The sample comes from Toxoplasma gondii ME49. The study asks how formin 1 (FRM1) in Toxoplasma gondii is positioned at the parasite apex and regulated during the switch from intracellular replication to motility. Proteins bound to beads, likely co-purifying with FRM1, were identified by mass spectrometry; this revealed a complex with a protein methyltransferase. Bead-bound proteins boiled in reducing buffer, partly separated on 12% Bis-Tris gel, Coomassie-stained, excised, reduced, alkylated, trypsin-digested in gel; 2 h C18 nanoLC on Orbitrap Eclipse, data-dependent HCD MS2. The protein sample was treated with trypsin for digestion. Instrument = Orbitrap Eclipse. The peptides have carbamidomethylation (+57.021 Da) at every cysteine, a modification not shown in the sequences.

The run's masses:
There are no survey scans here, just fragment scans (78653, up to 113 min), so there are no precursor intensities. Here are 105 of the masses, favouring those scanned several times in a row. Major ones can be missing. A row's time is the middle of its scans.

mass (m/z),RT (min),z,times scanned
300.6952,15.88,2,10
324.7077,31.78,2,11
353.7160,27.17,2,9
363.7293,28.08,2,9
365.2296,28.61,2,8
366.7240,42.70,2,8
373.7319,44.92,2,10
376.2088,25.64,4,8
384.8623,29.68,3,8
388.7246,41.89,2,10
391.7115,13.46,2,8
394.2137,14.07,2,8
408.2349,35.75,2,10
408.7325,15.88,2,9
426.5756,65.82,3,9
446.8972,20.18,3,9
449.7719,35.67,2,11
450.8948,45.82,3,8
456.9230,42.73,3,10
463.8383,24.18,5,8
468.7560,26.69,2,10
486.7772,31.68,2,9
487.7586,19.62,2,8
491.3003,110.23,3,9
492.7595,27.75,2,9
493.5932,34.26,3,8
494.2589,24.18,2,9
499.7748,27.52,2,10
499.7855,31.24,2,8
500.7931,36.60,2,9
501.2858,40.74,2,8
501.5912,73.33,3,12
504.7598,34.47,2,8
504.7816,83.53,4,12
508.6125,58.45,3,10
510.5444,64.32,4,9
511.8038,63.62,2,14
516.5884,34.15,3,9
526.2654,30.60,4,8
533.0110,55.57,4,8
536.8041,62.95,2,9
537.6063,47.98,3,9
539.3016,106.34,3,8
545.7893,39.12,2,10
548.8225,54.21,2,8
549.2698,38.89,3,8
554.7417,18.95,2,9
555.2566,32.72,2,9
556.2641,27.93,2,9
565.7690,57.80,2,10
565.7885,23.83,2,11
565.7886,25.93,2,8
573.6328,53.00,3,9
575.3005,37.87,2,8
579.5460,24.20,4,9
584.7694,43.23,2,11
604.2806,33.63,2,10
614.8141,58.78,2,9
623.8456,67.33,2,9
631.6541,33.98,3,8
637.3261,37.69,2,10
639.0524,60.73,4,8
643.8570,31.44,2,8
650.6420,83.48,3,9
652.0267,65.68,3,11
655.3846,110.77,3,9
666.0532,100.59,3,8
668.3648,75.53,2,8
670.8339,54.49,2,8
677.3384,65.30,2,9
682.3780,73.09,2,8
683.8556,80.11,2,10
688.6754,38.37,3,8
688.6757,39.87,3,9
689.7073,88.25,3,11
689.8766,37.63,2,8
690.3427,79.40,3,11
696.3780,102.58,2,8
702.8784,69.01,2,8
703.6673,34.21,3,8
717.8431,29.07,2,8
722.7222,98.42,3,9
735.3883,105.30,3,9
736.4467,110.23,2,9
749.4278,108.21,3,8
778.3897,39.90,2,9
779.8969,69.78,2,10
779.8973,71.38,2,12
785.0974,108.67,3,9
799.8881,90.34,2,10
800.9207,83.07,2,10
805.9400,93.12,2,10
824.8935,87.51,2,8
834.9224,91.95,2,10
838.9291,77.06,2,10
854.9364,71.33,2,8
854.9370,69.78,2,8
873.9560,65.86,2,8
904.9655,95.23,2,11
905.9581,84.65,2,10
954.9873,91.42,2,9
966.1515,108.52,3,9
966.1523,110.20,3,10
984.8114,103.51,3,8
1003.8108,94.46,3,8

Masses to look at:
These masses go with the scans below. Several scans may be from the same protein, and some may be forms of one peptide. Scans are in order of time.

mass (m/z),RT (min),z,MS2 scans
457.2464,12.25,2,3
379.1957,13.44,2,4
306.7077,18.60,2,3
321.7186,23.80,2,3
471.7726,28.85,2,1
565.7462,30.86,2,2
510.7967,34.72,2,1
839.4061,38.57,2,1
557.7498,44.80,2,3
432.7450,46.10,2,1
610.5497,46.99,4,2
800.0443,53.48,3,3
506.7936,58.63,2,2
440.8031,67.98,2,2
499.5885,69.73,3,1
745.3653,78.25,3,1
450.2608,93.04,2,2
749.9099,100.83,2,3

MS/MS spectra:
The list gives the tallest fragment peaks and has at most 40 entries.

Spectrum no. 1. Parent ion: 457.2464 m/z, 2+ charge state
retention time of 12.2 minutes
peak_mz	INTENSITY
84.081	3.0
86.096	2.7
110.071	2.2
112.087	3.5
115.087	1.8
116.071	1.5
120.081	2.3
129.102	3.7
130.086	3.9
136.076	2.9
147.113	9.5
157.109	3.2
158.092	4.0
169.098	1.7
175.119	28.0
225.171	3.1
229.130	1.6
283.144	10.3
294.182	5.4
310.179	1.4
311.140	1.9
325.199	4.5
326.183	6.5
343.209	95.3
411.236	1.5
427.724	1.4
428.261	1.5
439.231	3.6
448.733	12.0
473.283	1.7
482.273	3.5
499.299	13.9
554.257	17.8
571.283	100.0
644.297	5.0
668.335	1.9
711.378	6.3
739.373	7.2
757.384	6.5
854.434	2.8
Matches: {"RLGEDPAR": "99%"}
Fragment annotation: 175.119 = y1, 343.209 = y3, 644.297 = y6, 757.384 = y7, 571.283 = b5, 668.335 = b6, 739.373 = b7, 157.109 = y1-H2O, 158.092 = y1-NH3, 229.130 = y2-NH3, 325.199 = y3-H2O, 326.183 = y3-NH3, 439.231 = b4-NH3, 554.257 = b5-NH3, 711.378 = a7, 448.733 = precursor-NH3^2, 169.098 = PA internal, 86.096 = imm. L/I, 112.087 = imm. R-NH3

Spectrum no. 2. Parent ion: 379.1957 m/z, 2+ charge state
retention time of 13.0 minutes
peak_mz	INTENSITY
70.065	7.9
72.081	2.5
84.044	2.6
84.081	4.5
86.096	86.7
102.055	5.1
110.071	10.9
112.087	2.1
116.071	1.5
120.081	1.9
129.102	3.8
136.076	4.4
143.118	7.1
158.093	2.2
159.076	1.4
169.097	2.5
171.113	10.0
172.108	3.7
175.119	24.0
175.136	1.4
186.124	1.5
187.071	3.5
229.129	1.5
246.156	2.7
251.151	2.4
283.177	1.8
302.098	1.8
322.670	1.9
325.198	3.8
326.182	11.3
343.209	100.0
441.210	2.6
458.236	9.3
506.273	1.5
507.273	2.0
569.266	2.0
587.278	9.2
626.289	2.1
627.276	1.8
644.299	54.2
Compared with scan 1, the neutral mass is about 156.10 Da lighter. Shared peaks include that scan's y1, y3 and y6.
Matches: {"LGEDPAR": "99%"}
Fragment annotation: 175.119 = y1, 246.156 = y2, 343.209 = y3, 458.236 = y4, 587.278 = y5, 644.299 = y6, 171.113 = b2, 158.093 = y1-NH3, 229.129 = y2-NH3, 325.198 = y3-H2O, 326.182 = y3-NH3, 441.210 = y4-NH3, 569.266 = y5-H2O, 626.289 = y6-H2O, 627.276 = y6-NH3, 143.118 = a2, 159.076 = GE-CO internal, 169.097 = PA internal, 187.071 = GE internal, 302.098 = GED internal, 70.065 = imm. P, 84.044 = imm. E-H2O, 86.096 = imm. L/I, 102.055 = imm. E, 112.087 = imm. R-NH3

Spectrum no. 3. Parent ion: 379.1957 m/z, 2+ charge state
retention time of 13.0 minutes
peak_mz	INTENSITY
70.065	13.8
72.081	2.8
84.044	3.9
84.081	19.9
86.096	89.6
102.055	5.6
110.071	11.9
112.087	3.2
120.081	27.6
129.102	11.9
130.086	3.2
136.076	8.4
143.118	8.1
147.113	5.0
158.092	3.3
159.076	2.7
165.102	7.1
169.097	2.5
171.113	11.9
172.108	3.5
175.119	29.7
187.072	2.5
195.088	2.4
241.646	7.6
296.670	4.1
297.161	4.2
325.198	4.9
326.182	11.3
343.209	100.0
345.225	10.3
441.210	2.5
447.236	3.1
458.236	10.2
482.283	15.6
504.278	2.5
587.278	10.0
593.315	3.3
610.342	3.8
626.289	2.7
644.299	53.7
Same precursor as scan 2 and at about the same time. Shared peaks include scan 2's b2, y1, y3, y4, y5 and y6.
Matches: {"LGEDPAR": "99%"}
Fragment annotation: 175.119 = y1, 343.209 = y3, 458.236 = y4, 587.278 = y5, 644.299 = y6, 171.113 = b2, 158.092 = y1-NH3, 325.198 = y3-H2O, 326.182 = y3-NH3, 441.210 = y4-NH3, 626.289 = y6-H2O, 143.118 = a2, 159.076 = GE-CO internal, 169.097 = PA internal, 187.072 = GE internal, 70.065 = imm. P, 84.044 = imm. E-H2O, 86.096 = imm. L/I, 102.055 = imm. E, 112.087 = imm. R-NH3

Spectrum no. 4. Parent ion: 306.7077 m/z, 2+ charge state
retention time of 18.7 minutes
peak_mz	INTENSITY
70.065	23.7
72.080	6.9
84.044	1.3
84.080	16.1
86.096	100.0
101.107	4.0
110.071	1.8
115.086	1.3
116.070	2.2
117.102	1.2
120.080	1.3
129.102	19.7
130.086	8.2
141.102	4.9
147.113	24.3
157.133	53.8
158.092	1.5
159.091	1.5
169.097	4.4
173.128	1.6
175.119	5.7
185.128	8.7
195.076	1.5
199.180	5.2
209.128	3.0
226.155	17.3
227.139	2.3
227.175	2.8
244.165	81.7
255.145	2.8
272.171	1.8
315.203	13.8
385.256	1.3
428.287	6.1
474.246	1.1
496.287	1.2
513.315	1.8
Matches: none found

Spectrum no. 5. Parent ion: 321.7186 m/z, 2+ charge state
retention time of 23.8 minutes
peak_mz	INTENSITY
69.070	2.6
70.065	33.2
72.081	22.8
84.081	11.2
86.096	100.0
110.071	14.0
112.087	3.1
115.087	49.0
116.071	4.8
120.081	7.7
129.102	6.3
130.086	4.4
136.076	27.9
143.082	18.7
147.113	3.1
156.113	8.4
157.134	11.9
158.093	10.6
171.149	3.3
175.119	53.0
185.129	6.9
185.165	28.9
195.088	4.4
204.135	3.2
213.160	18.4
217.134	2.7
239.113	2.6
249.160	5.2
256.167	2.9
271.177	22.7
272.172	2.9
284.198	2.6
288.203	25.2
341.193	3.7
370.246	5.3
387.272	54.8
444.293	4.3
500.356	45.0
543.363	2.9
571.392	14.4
Matches: unassigned

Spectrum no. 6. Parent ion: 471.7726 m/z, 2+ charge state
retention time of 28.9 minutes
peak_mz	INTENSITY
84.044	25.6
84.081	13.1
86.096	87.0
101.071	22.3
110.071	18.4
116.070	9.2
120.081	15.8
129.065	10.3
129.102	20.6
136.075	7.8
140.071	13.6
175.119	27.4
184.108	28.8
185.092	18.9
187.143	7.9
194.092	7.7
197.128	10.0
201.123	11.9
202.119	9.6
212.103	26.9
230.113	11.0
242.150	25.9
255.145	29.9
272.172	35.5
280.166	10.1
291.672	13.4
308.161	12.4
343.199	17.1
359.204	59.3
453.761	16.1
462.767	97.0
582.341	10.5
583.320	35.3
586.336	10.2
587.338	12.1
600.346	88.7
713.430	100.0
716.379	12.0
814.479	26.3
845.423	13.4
Matches: {"QTLQLSPR": "99%"}
Fragment annotation: 175.119 = y1, 272.172 = y2, 359.204 = y3, 600.346 = y5, 713.430 = y6, 814.479 = y7, 230.113 = b2, 343.199 = b3, 255.145 = y2-NH3, 582.341 = y5-H2O, 583.320 = y5-NH3, 291.672 = y5-H2O^2, 212.103 = b2-H2O, 101.071 = a1, 202.119 = a2, 462.767 = precursor-H2O^2, 185.092 = SP internal, 201.123 = LS internal, 242.150 = LQ internal, 84.044 = imm. Q-NH3, 86.096 = imm. L/I

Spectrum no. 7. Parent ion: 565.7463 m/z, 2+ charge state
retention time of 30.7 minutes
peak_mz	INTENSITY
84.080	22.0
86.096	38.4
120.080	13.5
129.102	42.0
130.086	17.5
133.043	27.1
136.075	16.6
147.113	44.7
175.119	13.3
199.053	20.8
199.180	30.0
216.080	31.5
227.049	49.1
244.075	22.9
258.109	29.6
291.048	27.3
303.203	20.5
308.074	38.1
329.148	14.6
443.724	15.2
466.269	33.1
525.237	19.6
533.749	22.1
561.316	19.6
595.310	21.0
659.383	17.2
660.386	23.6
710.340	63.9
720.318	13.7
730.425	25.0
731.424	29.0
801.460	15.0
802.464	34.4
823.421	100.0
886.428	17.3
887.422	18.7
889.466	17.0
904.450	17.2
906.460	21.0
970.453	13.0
Matches: {"CM[Oxidation]IDEYGVK": "99%"}
Fragment annotation: 147.113 = y1, 303.203 = y3, 466.269 = y4, 595.310 = y5, 710.340 = y6, 823.421 = y7, 970.453 = y8, 308.074 = b2, 129.102 = y1-H2O, 130.086 = y1-NH3, 906.460 = y8-CH4SO, 244.075 = b2-CH4SO, 133.043 = a1, 533.749 = precursor-CH4SO^2, 84.080 = imm. K-NH3, 86.096 = imm. L/I, 136.075 = imm. Y
Further peaks fit a co-eluting peptide: ADAAAAVALNSR [z=2] - 175.119 = y1, 258.109 = b3, 329.148 = b4, 659.383 = y6, 730.425 = y7, 801.460 = y8

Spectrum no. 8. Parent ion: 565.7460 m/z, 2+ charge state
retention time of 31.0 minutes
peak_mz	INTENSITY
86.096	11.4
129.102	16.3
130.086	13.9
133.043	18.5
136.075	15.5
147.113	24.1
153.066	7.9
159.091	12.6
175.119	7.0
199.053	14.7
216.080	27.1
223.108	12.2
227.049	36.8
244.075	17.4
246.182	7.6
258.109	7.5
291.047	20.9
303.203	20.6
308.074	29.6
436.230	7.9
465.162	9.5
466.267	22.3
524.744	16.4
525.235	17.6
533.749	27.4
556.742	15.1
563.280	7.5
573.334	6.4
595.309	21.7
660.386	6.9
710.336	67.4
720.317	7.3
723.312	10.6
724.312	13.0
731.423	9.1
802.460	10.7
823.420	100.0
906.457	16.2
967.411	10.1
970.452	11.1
Same precursor as scan 7 and at about the same time. Shared peaks include scan 7's b2, y1, y3, y4, y5, y6, y7 and y8.
Matches: {"CM[Oxidation]IDEYGVK": "99%"}
Fragment annotation: 147.113 = y1, 246.182 = y2, 303.203 = y3, 466.267 = y4, 595.309 = y5, 710.336 = y6, 823.420 = y7, 970.452 = y8, 308.074 = b2, 129.102 = y1-H2O, 130.086 = y1-NH3, 906.457 = y8-CH4SO, 244.075 = b2-CH4SO, 133.043 = a1, 533.749 = precursor-CH4SO^2, 556.742 = precursor-H2O^2, 465.162 = DEYG internal, 86.096 = imm. L/I, 136.075 = imm. Y

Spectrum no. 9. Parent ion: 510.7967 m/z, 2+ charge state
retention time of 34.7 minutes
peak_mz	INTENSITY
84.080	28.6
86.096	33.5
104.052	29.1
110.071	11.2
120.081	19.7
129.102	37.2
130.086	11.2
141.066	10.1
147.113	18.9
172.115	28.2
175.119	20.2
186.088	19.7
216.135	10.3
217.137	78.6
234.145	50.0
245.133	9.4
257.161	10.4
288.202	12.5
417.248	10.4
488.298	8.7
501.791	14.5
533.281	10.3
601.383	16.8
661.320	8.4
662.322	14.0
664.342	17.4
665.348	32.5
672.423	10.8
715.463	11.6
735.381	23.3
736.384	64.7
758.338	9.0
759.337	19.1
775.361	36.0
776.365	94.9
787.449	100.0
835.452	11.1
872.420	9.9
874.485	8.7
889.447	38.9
Matches: {"RLFALADSK": "99%"}
Fragment annotation: 147.113 = y1, 234.145 = y2, 488.298 = b4, 601.383 = b5, 672.423 = b6, 787.449 = b7, 874.485 = b8, 129.102 = y1-H2O, 130.086 = y1-NH3, 216.135 = y2-H2O, 501.791 = precursor-H2O^2, 84.080 = imm. K-NH3, 86.096 = imm. L/I, 120.081 = imm. F

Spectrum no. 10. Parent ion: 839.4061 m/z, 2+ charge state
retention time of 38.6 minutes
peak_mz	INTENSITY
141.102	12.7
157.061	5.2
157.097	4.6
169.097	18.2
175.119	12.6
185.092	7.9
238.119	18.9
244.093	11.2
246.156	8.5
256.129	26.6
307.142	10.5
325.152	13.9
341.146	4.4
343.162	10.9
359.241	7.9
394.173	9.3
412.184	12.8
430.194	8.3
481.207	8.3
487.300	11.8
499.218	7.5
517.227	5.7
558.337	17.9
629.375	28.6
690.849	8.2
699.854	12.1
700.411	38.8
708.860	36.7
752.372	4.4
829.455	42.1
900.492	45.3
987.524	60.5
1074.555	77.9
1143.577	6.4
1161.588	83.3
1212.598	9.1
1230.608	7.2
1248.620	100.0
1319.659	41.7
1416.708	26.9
Matches: {"SSSPASSSSAEAAAQLAR": "99%"}
Fragment annotation: 175.119 = y1, 246.156 = y2, 359.241 = y3, 487.300 = y4, 558.337 = y5, 629.375 = y6, 700.411 = y7, 829.455 = y8, 900.492 = y9, 987.524 = y10, 1074.555 = y11, 1161.588 = y12, 1248.620 = y13, 1319.659 = y14, 1416.708 = y15, 708.860 = y15^2, 752.372 = y16^2, 430.194 = b5, 517.227 = b6, 1143.577 = y12-H2O, 1230.608 = y13-H2O, 699.854 = y15-H2O^2, 157.061 = b2-H2O, 244.093 = b3-H2O, 341.146 = b4-H2O, 412.184 = b5-H2O, 499.218 = b6-H2O, 141.102 = PA-CO internal, 157.097 = SP-CO internal, 169.097 = PA internal, 185.092 = SP internal, 238.119 = SPA-H2O internal, 256.129 = SPA internal, 343.162 = SSPA internal

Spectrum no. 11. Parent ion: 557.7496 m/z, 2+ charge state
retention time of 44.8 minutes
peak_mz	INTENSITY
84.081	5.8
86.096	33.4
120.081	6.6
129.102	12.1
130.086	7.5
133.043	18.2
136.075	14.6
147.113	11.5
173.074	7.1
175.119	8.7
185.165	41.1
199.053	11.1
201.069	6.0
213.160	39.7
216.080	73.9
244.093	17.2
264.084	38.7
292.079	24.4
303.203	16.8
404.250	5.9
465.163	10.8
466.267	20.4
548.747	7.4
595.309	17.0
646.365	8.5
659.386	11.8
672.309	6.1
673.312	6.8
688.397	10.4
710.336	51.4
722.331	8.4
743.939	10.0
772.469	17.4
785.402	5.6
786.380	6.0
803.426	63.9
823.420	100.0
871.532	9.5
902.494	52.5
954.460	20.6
Against scan 8, this peptide measures about 15.99 Da lighter. Shared peaks include scan 8's y1, y3, y4, y5, y6 and y7. Moved by the same mass: that scan's b2 to 292.079, y8 to 954.460.
Matches: {"CMIDEYGVK": "99%"}
Fragment annotation: 147.113 = y1, 303.203 = y3, 466.267 = y4, 595.309 = y5, 710.336 = y6, 823.420 = y7, 954.460 = y8, 292.079 = b2, 129.102 = y1-H2O, 130.086 = y1-NH3, 133.043 = a1, 264.084 = a2, 548.747 = precursor-H2O^2, 465.163 = DEYG internal, 84.081 = imm. K-NH3, 86.096 = imm. L/I, 136.075 = imm. Y

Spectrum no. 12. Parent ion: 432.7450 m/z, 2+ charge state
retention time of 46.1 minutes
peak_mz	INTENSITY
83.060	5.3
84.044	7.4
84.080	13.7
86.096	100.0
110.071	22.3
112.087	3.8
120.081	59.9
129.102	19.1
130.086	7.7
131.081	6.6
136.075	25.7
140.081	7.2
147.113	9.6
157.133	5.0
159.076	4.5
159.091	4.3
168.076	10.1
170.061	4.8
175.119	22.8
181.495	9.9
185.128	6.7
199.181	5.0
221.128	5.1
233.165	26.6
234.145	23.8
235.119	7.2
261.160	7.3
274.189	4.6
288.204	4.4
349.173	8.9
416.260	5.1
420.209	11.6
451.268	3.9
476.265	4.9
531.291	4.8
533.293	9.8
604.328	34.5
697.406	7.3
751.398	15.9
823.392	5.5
Matches: {"LFALADSK": "99%"}
Fragment annotation: 147.113 = y1, 234.145 = y2, 349.173 = y3, 420.209 = y4, 533.293 = y5, 604.328 = y6, 751.398 = y7, 261.160 = b2, 129.102 = y1-H2O, 130.086 = y1-NH3, 233.165 = a2, 157.133 = AL-CO internal, 185.128 = AL internal, 84.080 = imm. K-NH3, 86.096 = imm. L/I, 120.081 = imm. F

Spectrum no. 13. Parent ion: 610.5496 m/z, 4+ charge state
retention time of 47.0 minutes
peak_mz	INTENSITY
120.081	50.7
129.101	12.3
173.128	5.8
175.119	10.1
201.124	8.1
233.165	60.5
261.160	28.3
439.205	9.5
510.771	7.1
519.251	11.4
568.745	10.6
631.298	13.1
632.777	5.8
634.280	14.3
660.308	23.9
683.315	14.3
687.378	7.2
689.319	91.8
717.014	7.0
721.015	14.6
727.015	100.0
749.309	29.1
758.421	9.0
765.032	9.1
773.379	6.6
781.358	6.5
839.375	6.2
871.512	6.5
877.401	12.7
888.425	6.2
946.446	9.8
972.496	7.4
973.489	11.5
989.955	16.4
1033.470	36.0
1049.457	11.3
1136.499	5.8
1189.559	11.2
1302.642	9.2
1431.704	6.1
Matches: {"FLLSSSSRPSLGASGDKDDEASGR": "99%"}
Fragment annotation: 175.119 = y1, 519.251 = y5, 634.280 = y6, 749.309 = y7, 877.401 = y8, 439.205 = y8^2, 1049.457 = y10, 1136.499 = y11, 568.745 = y11^2, 632.777 = y13^2, 689.319 = y14^2, 781.358 = y16^2, 946.446 = y19^2, 631.298 = y19^3, 989.955 = y20^2, 660.308 = y20^3, 1033.470 = y21^2, 727.015 = y22^3, 261.160 = b2, 773.379 = b16-NH3^2, 233.165 = a2, 173.128 = LS-CO internal, 201.124 = LS internal, 120.081 = imm. F

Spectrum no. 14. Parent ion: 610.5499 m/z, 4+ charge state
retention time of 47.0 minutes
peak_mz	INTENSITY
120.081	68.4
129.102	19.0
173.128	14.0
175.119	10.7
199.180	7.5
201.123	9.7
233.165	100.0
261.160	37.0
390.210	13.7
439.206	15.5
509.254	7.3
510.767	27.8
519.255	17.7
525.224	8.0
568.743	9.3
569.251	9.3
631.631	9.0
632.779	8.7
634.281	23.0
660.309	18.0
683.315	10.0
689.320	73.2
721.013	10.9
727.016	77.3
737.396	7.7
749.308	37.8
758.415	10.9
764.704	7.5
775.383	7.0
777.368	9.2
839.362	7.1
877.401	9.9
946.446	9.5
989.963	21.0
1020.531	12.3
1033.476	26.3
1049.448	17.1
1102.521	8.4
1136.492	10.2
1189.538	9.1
Same precursor as scan 13 and at about the same time. Shared peaks include that scan's y11^2, y13^2, y14^2, y19^2, y20^2, y20^3, y21^2 and y22^3.
Matches: {"FLLSSSSRPSLGASGDKDDEASGR": "99%"}
Fragment annotation: 175.119 = y1, 390.210 = y4, 519.255 = y5, 634.281 = y6, 749.308 = y7, 877.401 = y8, 439.206 = y8^2, 1049.448 = y10, 525.224 = y10^2, 1136.492 = y11, 568.743 = y11^2, 632.779 = y13^2, 689.320 = y14^2, 946.446 = y19^2, 989.963 = y20^2, 660.309 = y20^3, 1033.476 = y21^2, 727.016 = y22^3, 764.704 = y23^3, 261.160 = b2, 233.165 = a2, 173.128 = LS-CO internal, 201.123 = LS internal, 120.081 = imm. F

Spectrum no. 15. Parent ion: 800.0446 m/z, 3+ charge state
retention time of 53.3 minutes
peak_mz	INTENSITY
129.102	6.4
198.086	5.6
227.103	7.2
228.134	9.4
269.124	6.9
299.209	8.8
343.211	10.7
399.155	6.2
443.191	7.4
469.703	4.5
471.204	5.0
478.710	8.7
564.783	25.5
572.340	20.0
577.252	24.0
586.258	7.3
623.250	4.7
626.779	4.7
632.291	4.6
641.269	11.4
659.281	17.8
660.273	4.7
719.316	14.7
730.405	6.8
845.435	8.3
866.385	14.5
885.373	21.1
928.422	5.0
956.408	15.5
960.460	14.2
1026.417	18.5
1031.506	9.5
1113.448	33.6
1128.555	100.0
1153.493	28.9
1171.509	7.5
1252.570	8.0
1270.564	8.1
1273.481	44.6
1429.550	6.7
Matches: {"HFADTSPEAQSVPADDASPLSGAK": "90%"}
Fragment annotation: 572.340 = y6, 730.405 = y8, 845.435 = y9, 960.460 = y10, 1031.506 = y11, 1128.555 = y12, 564.783 = y12^2, 471.204 = b4, 659.281 = b6, 885.373 = b8, 443.191 = b8^2, 956.408 = b9, 478.710 = b9^2, 1171.509 = b11, 586.258 = b11^2, 1270.564 = b12, 129.102 = y1-H2O, 641.269 = b6-H2O, 469.703 = b9-H2O^2, 1153.493 = b11-H2O, 577.252 = b11-H2O^2, 1252.570 = b12-H2O, 626.779 = b12-H2O^2, 928.422 = a9, 227.103 = PE internal
Further peaks fit a co-eluting peptide: GLGVCSCFSCEPAR [z=2] - 228.134 = b3, 343.211 = y3, 719.316 = y6, 866.385 = y7, 1026.417 = y8, 1113.448 = y9, 1273.481 = y10

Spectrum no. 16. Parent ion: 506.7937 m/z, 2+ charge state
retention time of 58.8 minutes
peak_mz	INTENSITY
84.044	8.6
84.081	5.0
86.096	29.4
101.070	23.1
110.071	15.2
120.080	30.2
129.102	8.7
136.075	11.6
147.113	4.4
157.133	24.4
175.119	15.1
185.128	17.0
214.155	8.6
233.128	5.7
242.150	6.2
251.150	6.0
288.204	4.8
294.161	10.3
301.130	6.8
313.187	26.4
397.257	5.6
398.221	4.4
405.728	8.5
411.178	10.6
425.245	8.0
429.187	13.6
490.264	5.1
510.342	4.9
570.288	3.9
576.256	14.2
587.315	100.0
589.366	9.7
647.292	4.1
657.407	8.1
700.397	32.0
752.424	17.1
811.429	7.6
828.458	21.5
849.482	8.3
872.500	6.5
Matches: {"ALQLPLSDR": "99%"}
Fragment annotation: 175.119 = y1, 490.264 = y4, 587.315 = y5, 294.161 = y5^2, 700.397 = y6, 828.458 = y7, 185.128 = b2, 313.187 = b3, 570.288 = y5-NH3, 811.429 = y7-NH3, 405.728 = y7-H2O^2, 157.133 = a2, 214.155 = LQ-CO internal, 242.150 = LQ internal, 84.044 = imm. Q-NH3, 86.096 = imm. L/I, 101.070 = imm. Q

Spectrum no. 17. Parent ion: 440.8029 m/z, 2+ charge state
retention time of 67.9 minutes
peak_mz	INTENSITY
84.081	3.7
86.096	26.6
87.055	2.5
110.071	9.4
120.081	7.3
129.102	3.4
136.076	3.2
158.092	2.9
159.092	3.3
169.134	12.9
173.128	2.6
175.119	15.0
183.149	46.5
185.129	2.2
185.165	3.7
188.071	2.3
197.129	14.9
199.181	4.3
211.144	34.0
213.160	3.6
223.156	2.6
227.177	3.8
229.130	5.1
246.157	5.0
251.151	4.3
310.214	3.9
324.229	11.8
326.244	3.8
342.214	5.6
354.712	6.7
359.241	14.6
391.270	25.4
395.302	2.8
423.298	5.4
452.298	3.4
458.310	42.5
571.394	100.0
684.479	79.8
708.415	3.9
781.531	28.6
Matches: {"VPLLVIAR": "99%"}
Fragment annotation: 175.119 = y1, 246.157 = y2, 359.241 = y3, 458.310 = y4, 571.394 = y5, 684.479 = y6, 781.531 = y7, 391.270 = y7^2, 197.129 = b2, 310.214 = b3, 423.298 = b4, 158.092 = y1-NH3, 229.130 = y2-NH3, 342.214 = y3-NH3, 169.134 = a2, 395.302 = a4, 183.149 = PL-CO internal, 185.129 = IA internal, 185.165 = LV-CO internal, 199.181 = LL-CO internal, 211.144 = PL internal, 213.160 = LV internal, 227.177 = LL internal, 324.229 = PLL internal, 326.244 = LLV internal, 86.096 = imm. L/I

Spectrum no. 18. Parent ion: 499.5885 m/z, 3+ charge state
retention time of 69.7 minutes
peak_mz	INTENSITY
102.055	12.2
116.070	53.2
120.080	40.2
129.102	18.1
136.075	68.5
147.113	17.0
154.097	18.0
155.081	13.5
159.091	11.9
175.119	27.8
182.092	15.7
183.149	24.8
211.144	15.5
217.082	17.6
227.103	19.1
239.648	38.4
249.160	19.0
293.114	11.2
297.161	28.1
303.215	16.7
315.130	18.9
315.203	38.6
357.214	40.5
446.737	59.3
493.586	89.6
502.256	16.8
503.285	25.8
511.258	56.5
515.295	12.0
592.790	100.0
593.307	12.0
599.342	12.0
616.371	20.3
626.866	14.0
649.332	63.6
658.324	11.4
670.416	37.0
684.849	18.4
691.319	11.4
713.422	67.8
Matches: {"QALYEALDDFRR": "99%"}
Fragment annotation: 175.119 = y1, 239.648 = y3^2, 593.307 = y4, 297.161 = y4^2, 446.737 = y7^2, 511.258 = y8^2, 592.790 = y9^2, 649.332 = y10^2, 684.849 = y11^2, 691.319 = y5-NH3, 502.256 = y8-H2O^2, 182.092 = b2-H2O, 658.324 = b6-H2O, 493.586 = precursor-H2O^3, 293.114 = YE internal, 102.055 = imm. E, 120.080 = imm. F, 136.075 = imm. Y

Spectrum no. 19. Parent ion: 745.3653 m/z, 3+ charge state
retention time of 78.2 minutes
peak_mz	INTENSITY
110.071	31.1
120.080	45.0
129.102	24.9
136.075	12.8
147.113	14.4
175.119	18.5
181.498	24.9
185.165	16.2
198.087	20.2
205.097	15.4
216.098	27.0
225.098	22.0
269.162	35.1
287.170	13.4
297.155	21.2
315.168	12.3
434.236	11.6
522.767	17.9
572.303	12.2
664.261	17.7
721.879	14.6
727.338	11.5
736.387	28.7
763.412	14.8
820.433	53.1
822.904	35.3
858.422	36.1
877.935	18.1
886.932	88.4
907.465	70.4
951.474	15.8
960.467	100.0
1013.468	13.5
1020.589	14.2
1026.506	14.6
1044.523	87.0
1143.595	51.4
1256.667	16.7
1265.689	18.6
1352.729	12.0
Matches: {"AGSVFGASDADIVHSGPSFSGLR": "99%"}
Fragment annotation: 175.119 = y1, 763.412 = y7, 820.433 = y8, 907.465 = y9, 1044.523 = y10, 522.767 = y10^2, 1143.595 = y11, 572.303 = y11^2, 1256.667 = y12, 721.879 = y14^2, 822.904 = y16^2, 858.422 = y17^2, 886.932 = y18^2, 960.467 = y19^2, 216.098 = b3, 315.168 = b4, 1026.506 = y10-H2O, 877.935 = y18-H2O^2, 198.087 = b3-H2O, 297.155 = b4-H2O, 727.338 = b16-H2O^2, 287.170 = a4, 205.097 = FG internal, 225.098 = HS internal, 110.071 = imm. H, 120.080 = imm. F

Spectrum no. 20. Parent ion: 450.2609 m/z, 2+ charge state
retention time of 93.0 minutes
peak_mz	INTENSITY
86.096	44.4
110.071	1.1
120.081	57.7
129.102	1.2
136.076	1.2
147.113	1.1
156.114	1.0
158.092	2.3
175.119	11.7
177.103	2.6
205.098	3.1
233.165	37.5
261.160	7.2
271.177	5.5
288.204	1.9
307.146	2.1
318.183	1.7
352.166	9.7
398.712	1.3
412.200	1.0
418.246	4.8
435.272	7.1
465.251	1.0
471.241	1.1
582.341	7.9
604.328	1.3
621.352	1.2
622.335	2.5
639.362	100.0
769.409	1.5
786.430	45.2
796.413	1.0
Matches: {"LFGFFLR": "99%"}
Fragment annotation: 175.119 = y1, 288.204 = y2, 435.272 = y3, 582.341 = y4, 639.362 = y5, 786.430 = y6, 261.160 = b2, 318.183 = b3, 465.251 = b4, 158.092 = y1-NH3, 271.177 = y2-NH3, 418.246 = y3-NH3, 622.335 = y5-NH3, 769.409 = y6-NH3, 233.165 = a2, 177.103 = FG-CO internal, 205.098 = FG internal, 352.166 = FGF internal, 86.096 = imm. L/I, 120.081 = imm. F

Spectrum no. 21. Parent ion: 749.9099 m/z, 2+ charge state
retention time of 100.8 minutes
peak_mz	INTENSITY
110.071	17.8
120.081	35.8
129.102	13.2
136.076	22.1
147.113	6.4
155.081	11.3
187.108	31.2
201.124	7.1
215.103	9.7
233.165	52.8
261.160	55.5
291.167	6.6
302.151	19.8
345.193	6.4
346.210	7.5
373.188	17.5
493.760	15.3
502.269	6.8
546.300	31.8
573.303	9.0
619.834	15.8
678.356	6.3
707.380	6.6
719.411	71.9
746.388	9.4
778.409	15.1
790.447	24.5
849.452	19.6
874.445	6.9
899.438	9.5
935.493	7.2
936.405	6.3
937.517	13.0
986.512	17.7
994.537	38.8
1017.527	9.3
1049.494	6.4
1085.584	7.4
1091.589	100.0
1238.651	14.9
Matches: {"IFFPGFAPYLQAK": "99%"}
Fragment annotation: 147.113 = y1, 346.210 = y3, 719.411 = y6, 790.447 = y7, 937.517 = y8, 994.537 = y9, 1091.589 = y10, 546.300 = y10^2, 1238.651 = y11, 619.834 = y11^2, 261.160 = b2, 129.102 = y1-H2O, 201.124 = y2-NH3, 233.165 = a2, 155.081 = PG internal, 302.151 = FPG internal, 373.188 = PGFA internal, 502.269 = PYLQ internal, 573.303 = PYLQA internal, 120.081 = imm. F, 136.076 = imm. Y
Further peaks fit a co-eluting peptide: DVYDADKELLVHAAMTALGSK [z=3] - 215.103 = b2, 291.167 = y3, 707.380 = y7, 778.409 = y8, 849.452 = y9, 986.512 = y10, 1085.584 = y11

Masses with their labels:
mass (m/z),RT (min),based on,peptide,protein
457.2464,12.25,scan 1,RLGEDPAR,NTP3 (or a close relative)
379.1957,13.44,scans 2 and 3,LGEDPAR,NTP3 (or a close relative)
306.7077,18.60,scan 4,no label,-
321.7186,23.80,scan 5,no label,-
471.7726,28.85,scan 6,QTLQLSPR,Prostaglandin E synthase 2 (A0A125YQ14)
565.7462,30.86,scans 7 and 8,CM[Oxidation]IDEYGVK,NTP3 (or a close relative)
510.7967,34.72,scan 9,RLFALADSK,Prostaglandin E synthase 2 (A0A125YQ14)
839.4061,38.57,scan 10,SSSPASSSSAEAAAQLAR,Prostaglandin E synthase 2 (A0A125YQ14)
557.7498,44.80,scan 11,CMIDEYGVK,NTP3 (or a close relative)
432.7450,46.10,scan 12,LFALADSK,Prostaglandin E synthase 2 (A0A125YQ14)
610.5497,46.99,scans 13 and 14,FLLSSSSRPSLGASGDKDDEASGR,Prostaglandin E synthase 2 (A0A125YQ14)
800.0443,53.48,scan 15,HFADTSPEAQSVPADDASPLSGAK,Transporter (A0A125YKT5)
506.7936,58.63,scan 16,ALQLPLSDR,Mitochondrial pyruvate carrier (A0A125YZA0)
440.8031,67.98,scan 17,VPLLVIAR,Prostaglandin E synthase 2 (A0A125YQ14)
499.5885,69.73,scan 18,QALYEALDDFRR,Prostaglandin E synthase 2 (A0A125YQ14)
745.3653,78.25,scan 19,AGSVFGASDADIVHSGPSFSGLR,Transporter (A0A125YKT5)
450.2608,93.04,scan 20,LFGFFLR,Transporter (A0A125YKT5)
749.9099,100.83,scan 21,IFFPGFAPYLQAK,Mitochondrial pyruvate carrier (A0A125YZA0)

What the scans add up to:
- Scans 1, 2, 3, 7, 8 and 11: 3 peptides of Nucleoside-triphosphatase 1 (NTP3, Q27893). These scans cover residues 250-266 of its 628 residues. Each could also come from a close relative.
- Scans 6, 9, 10, 12, 13, 14, 17 and 18: 7 peptides of Prostaglandin E synthase 2 (TGME49_304660, A0A125YQ14). These scans cover residues 195-226, 301-326, 340-348 and 447-458 of its 532 residues.
- Scans 15, 19 and 20: 3 peptides of Transporter (TGME49_220600, A0A125YKT5). These scans cover residues 49-55, 402-425 and 485-507 of its 755 residues.
- Scans 16 and 21: 2 peptides of Mitochondrial pyruvate carrier (TGME49_204370, A0A125YZA0). These scans cover residues 8-29 of its 135 residues.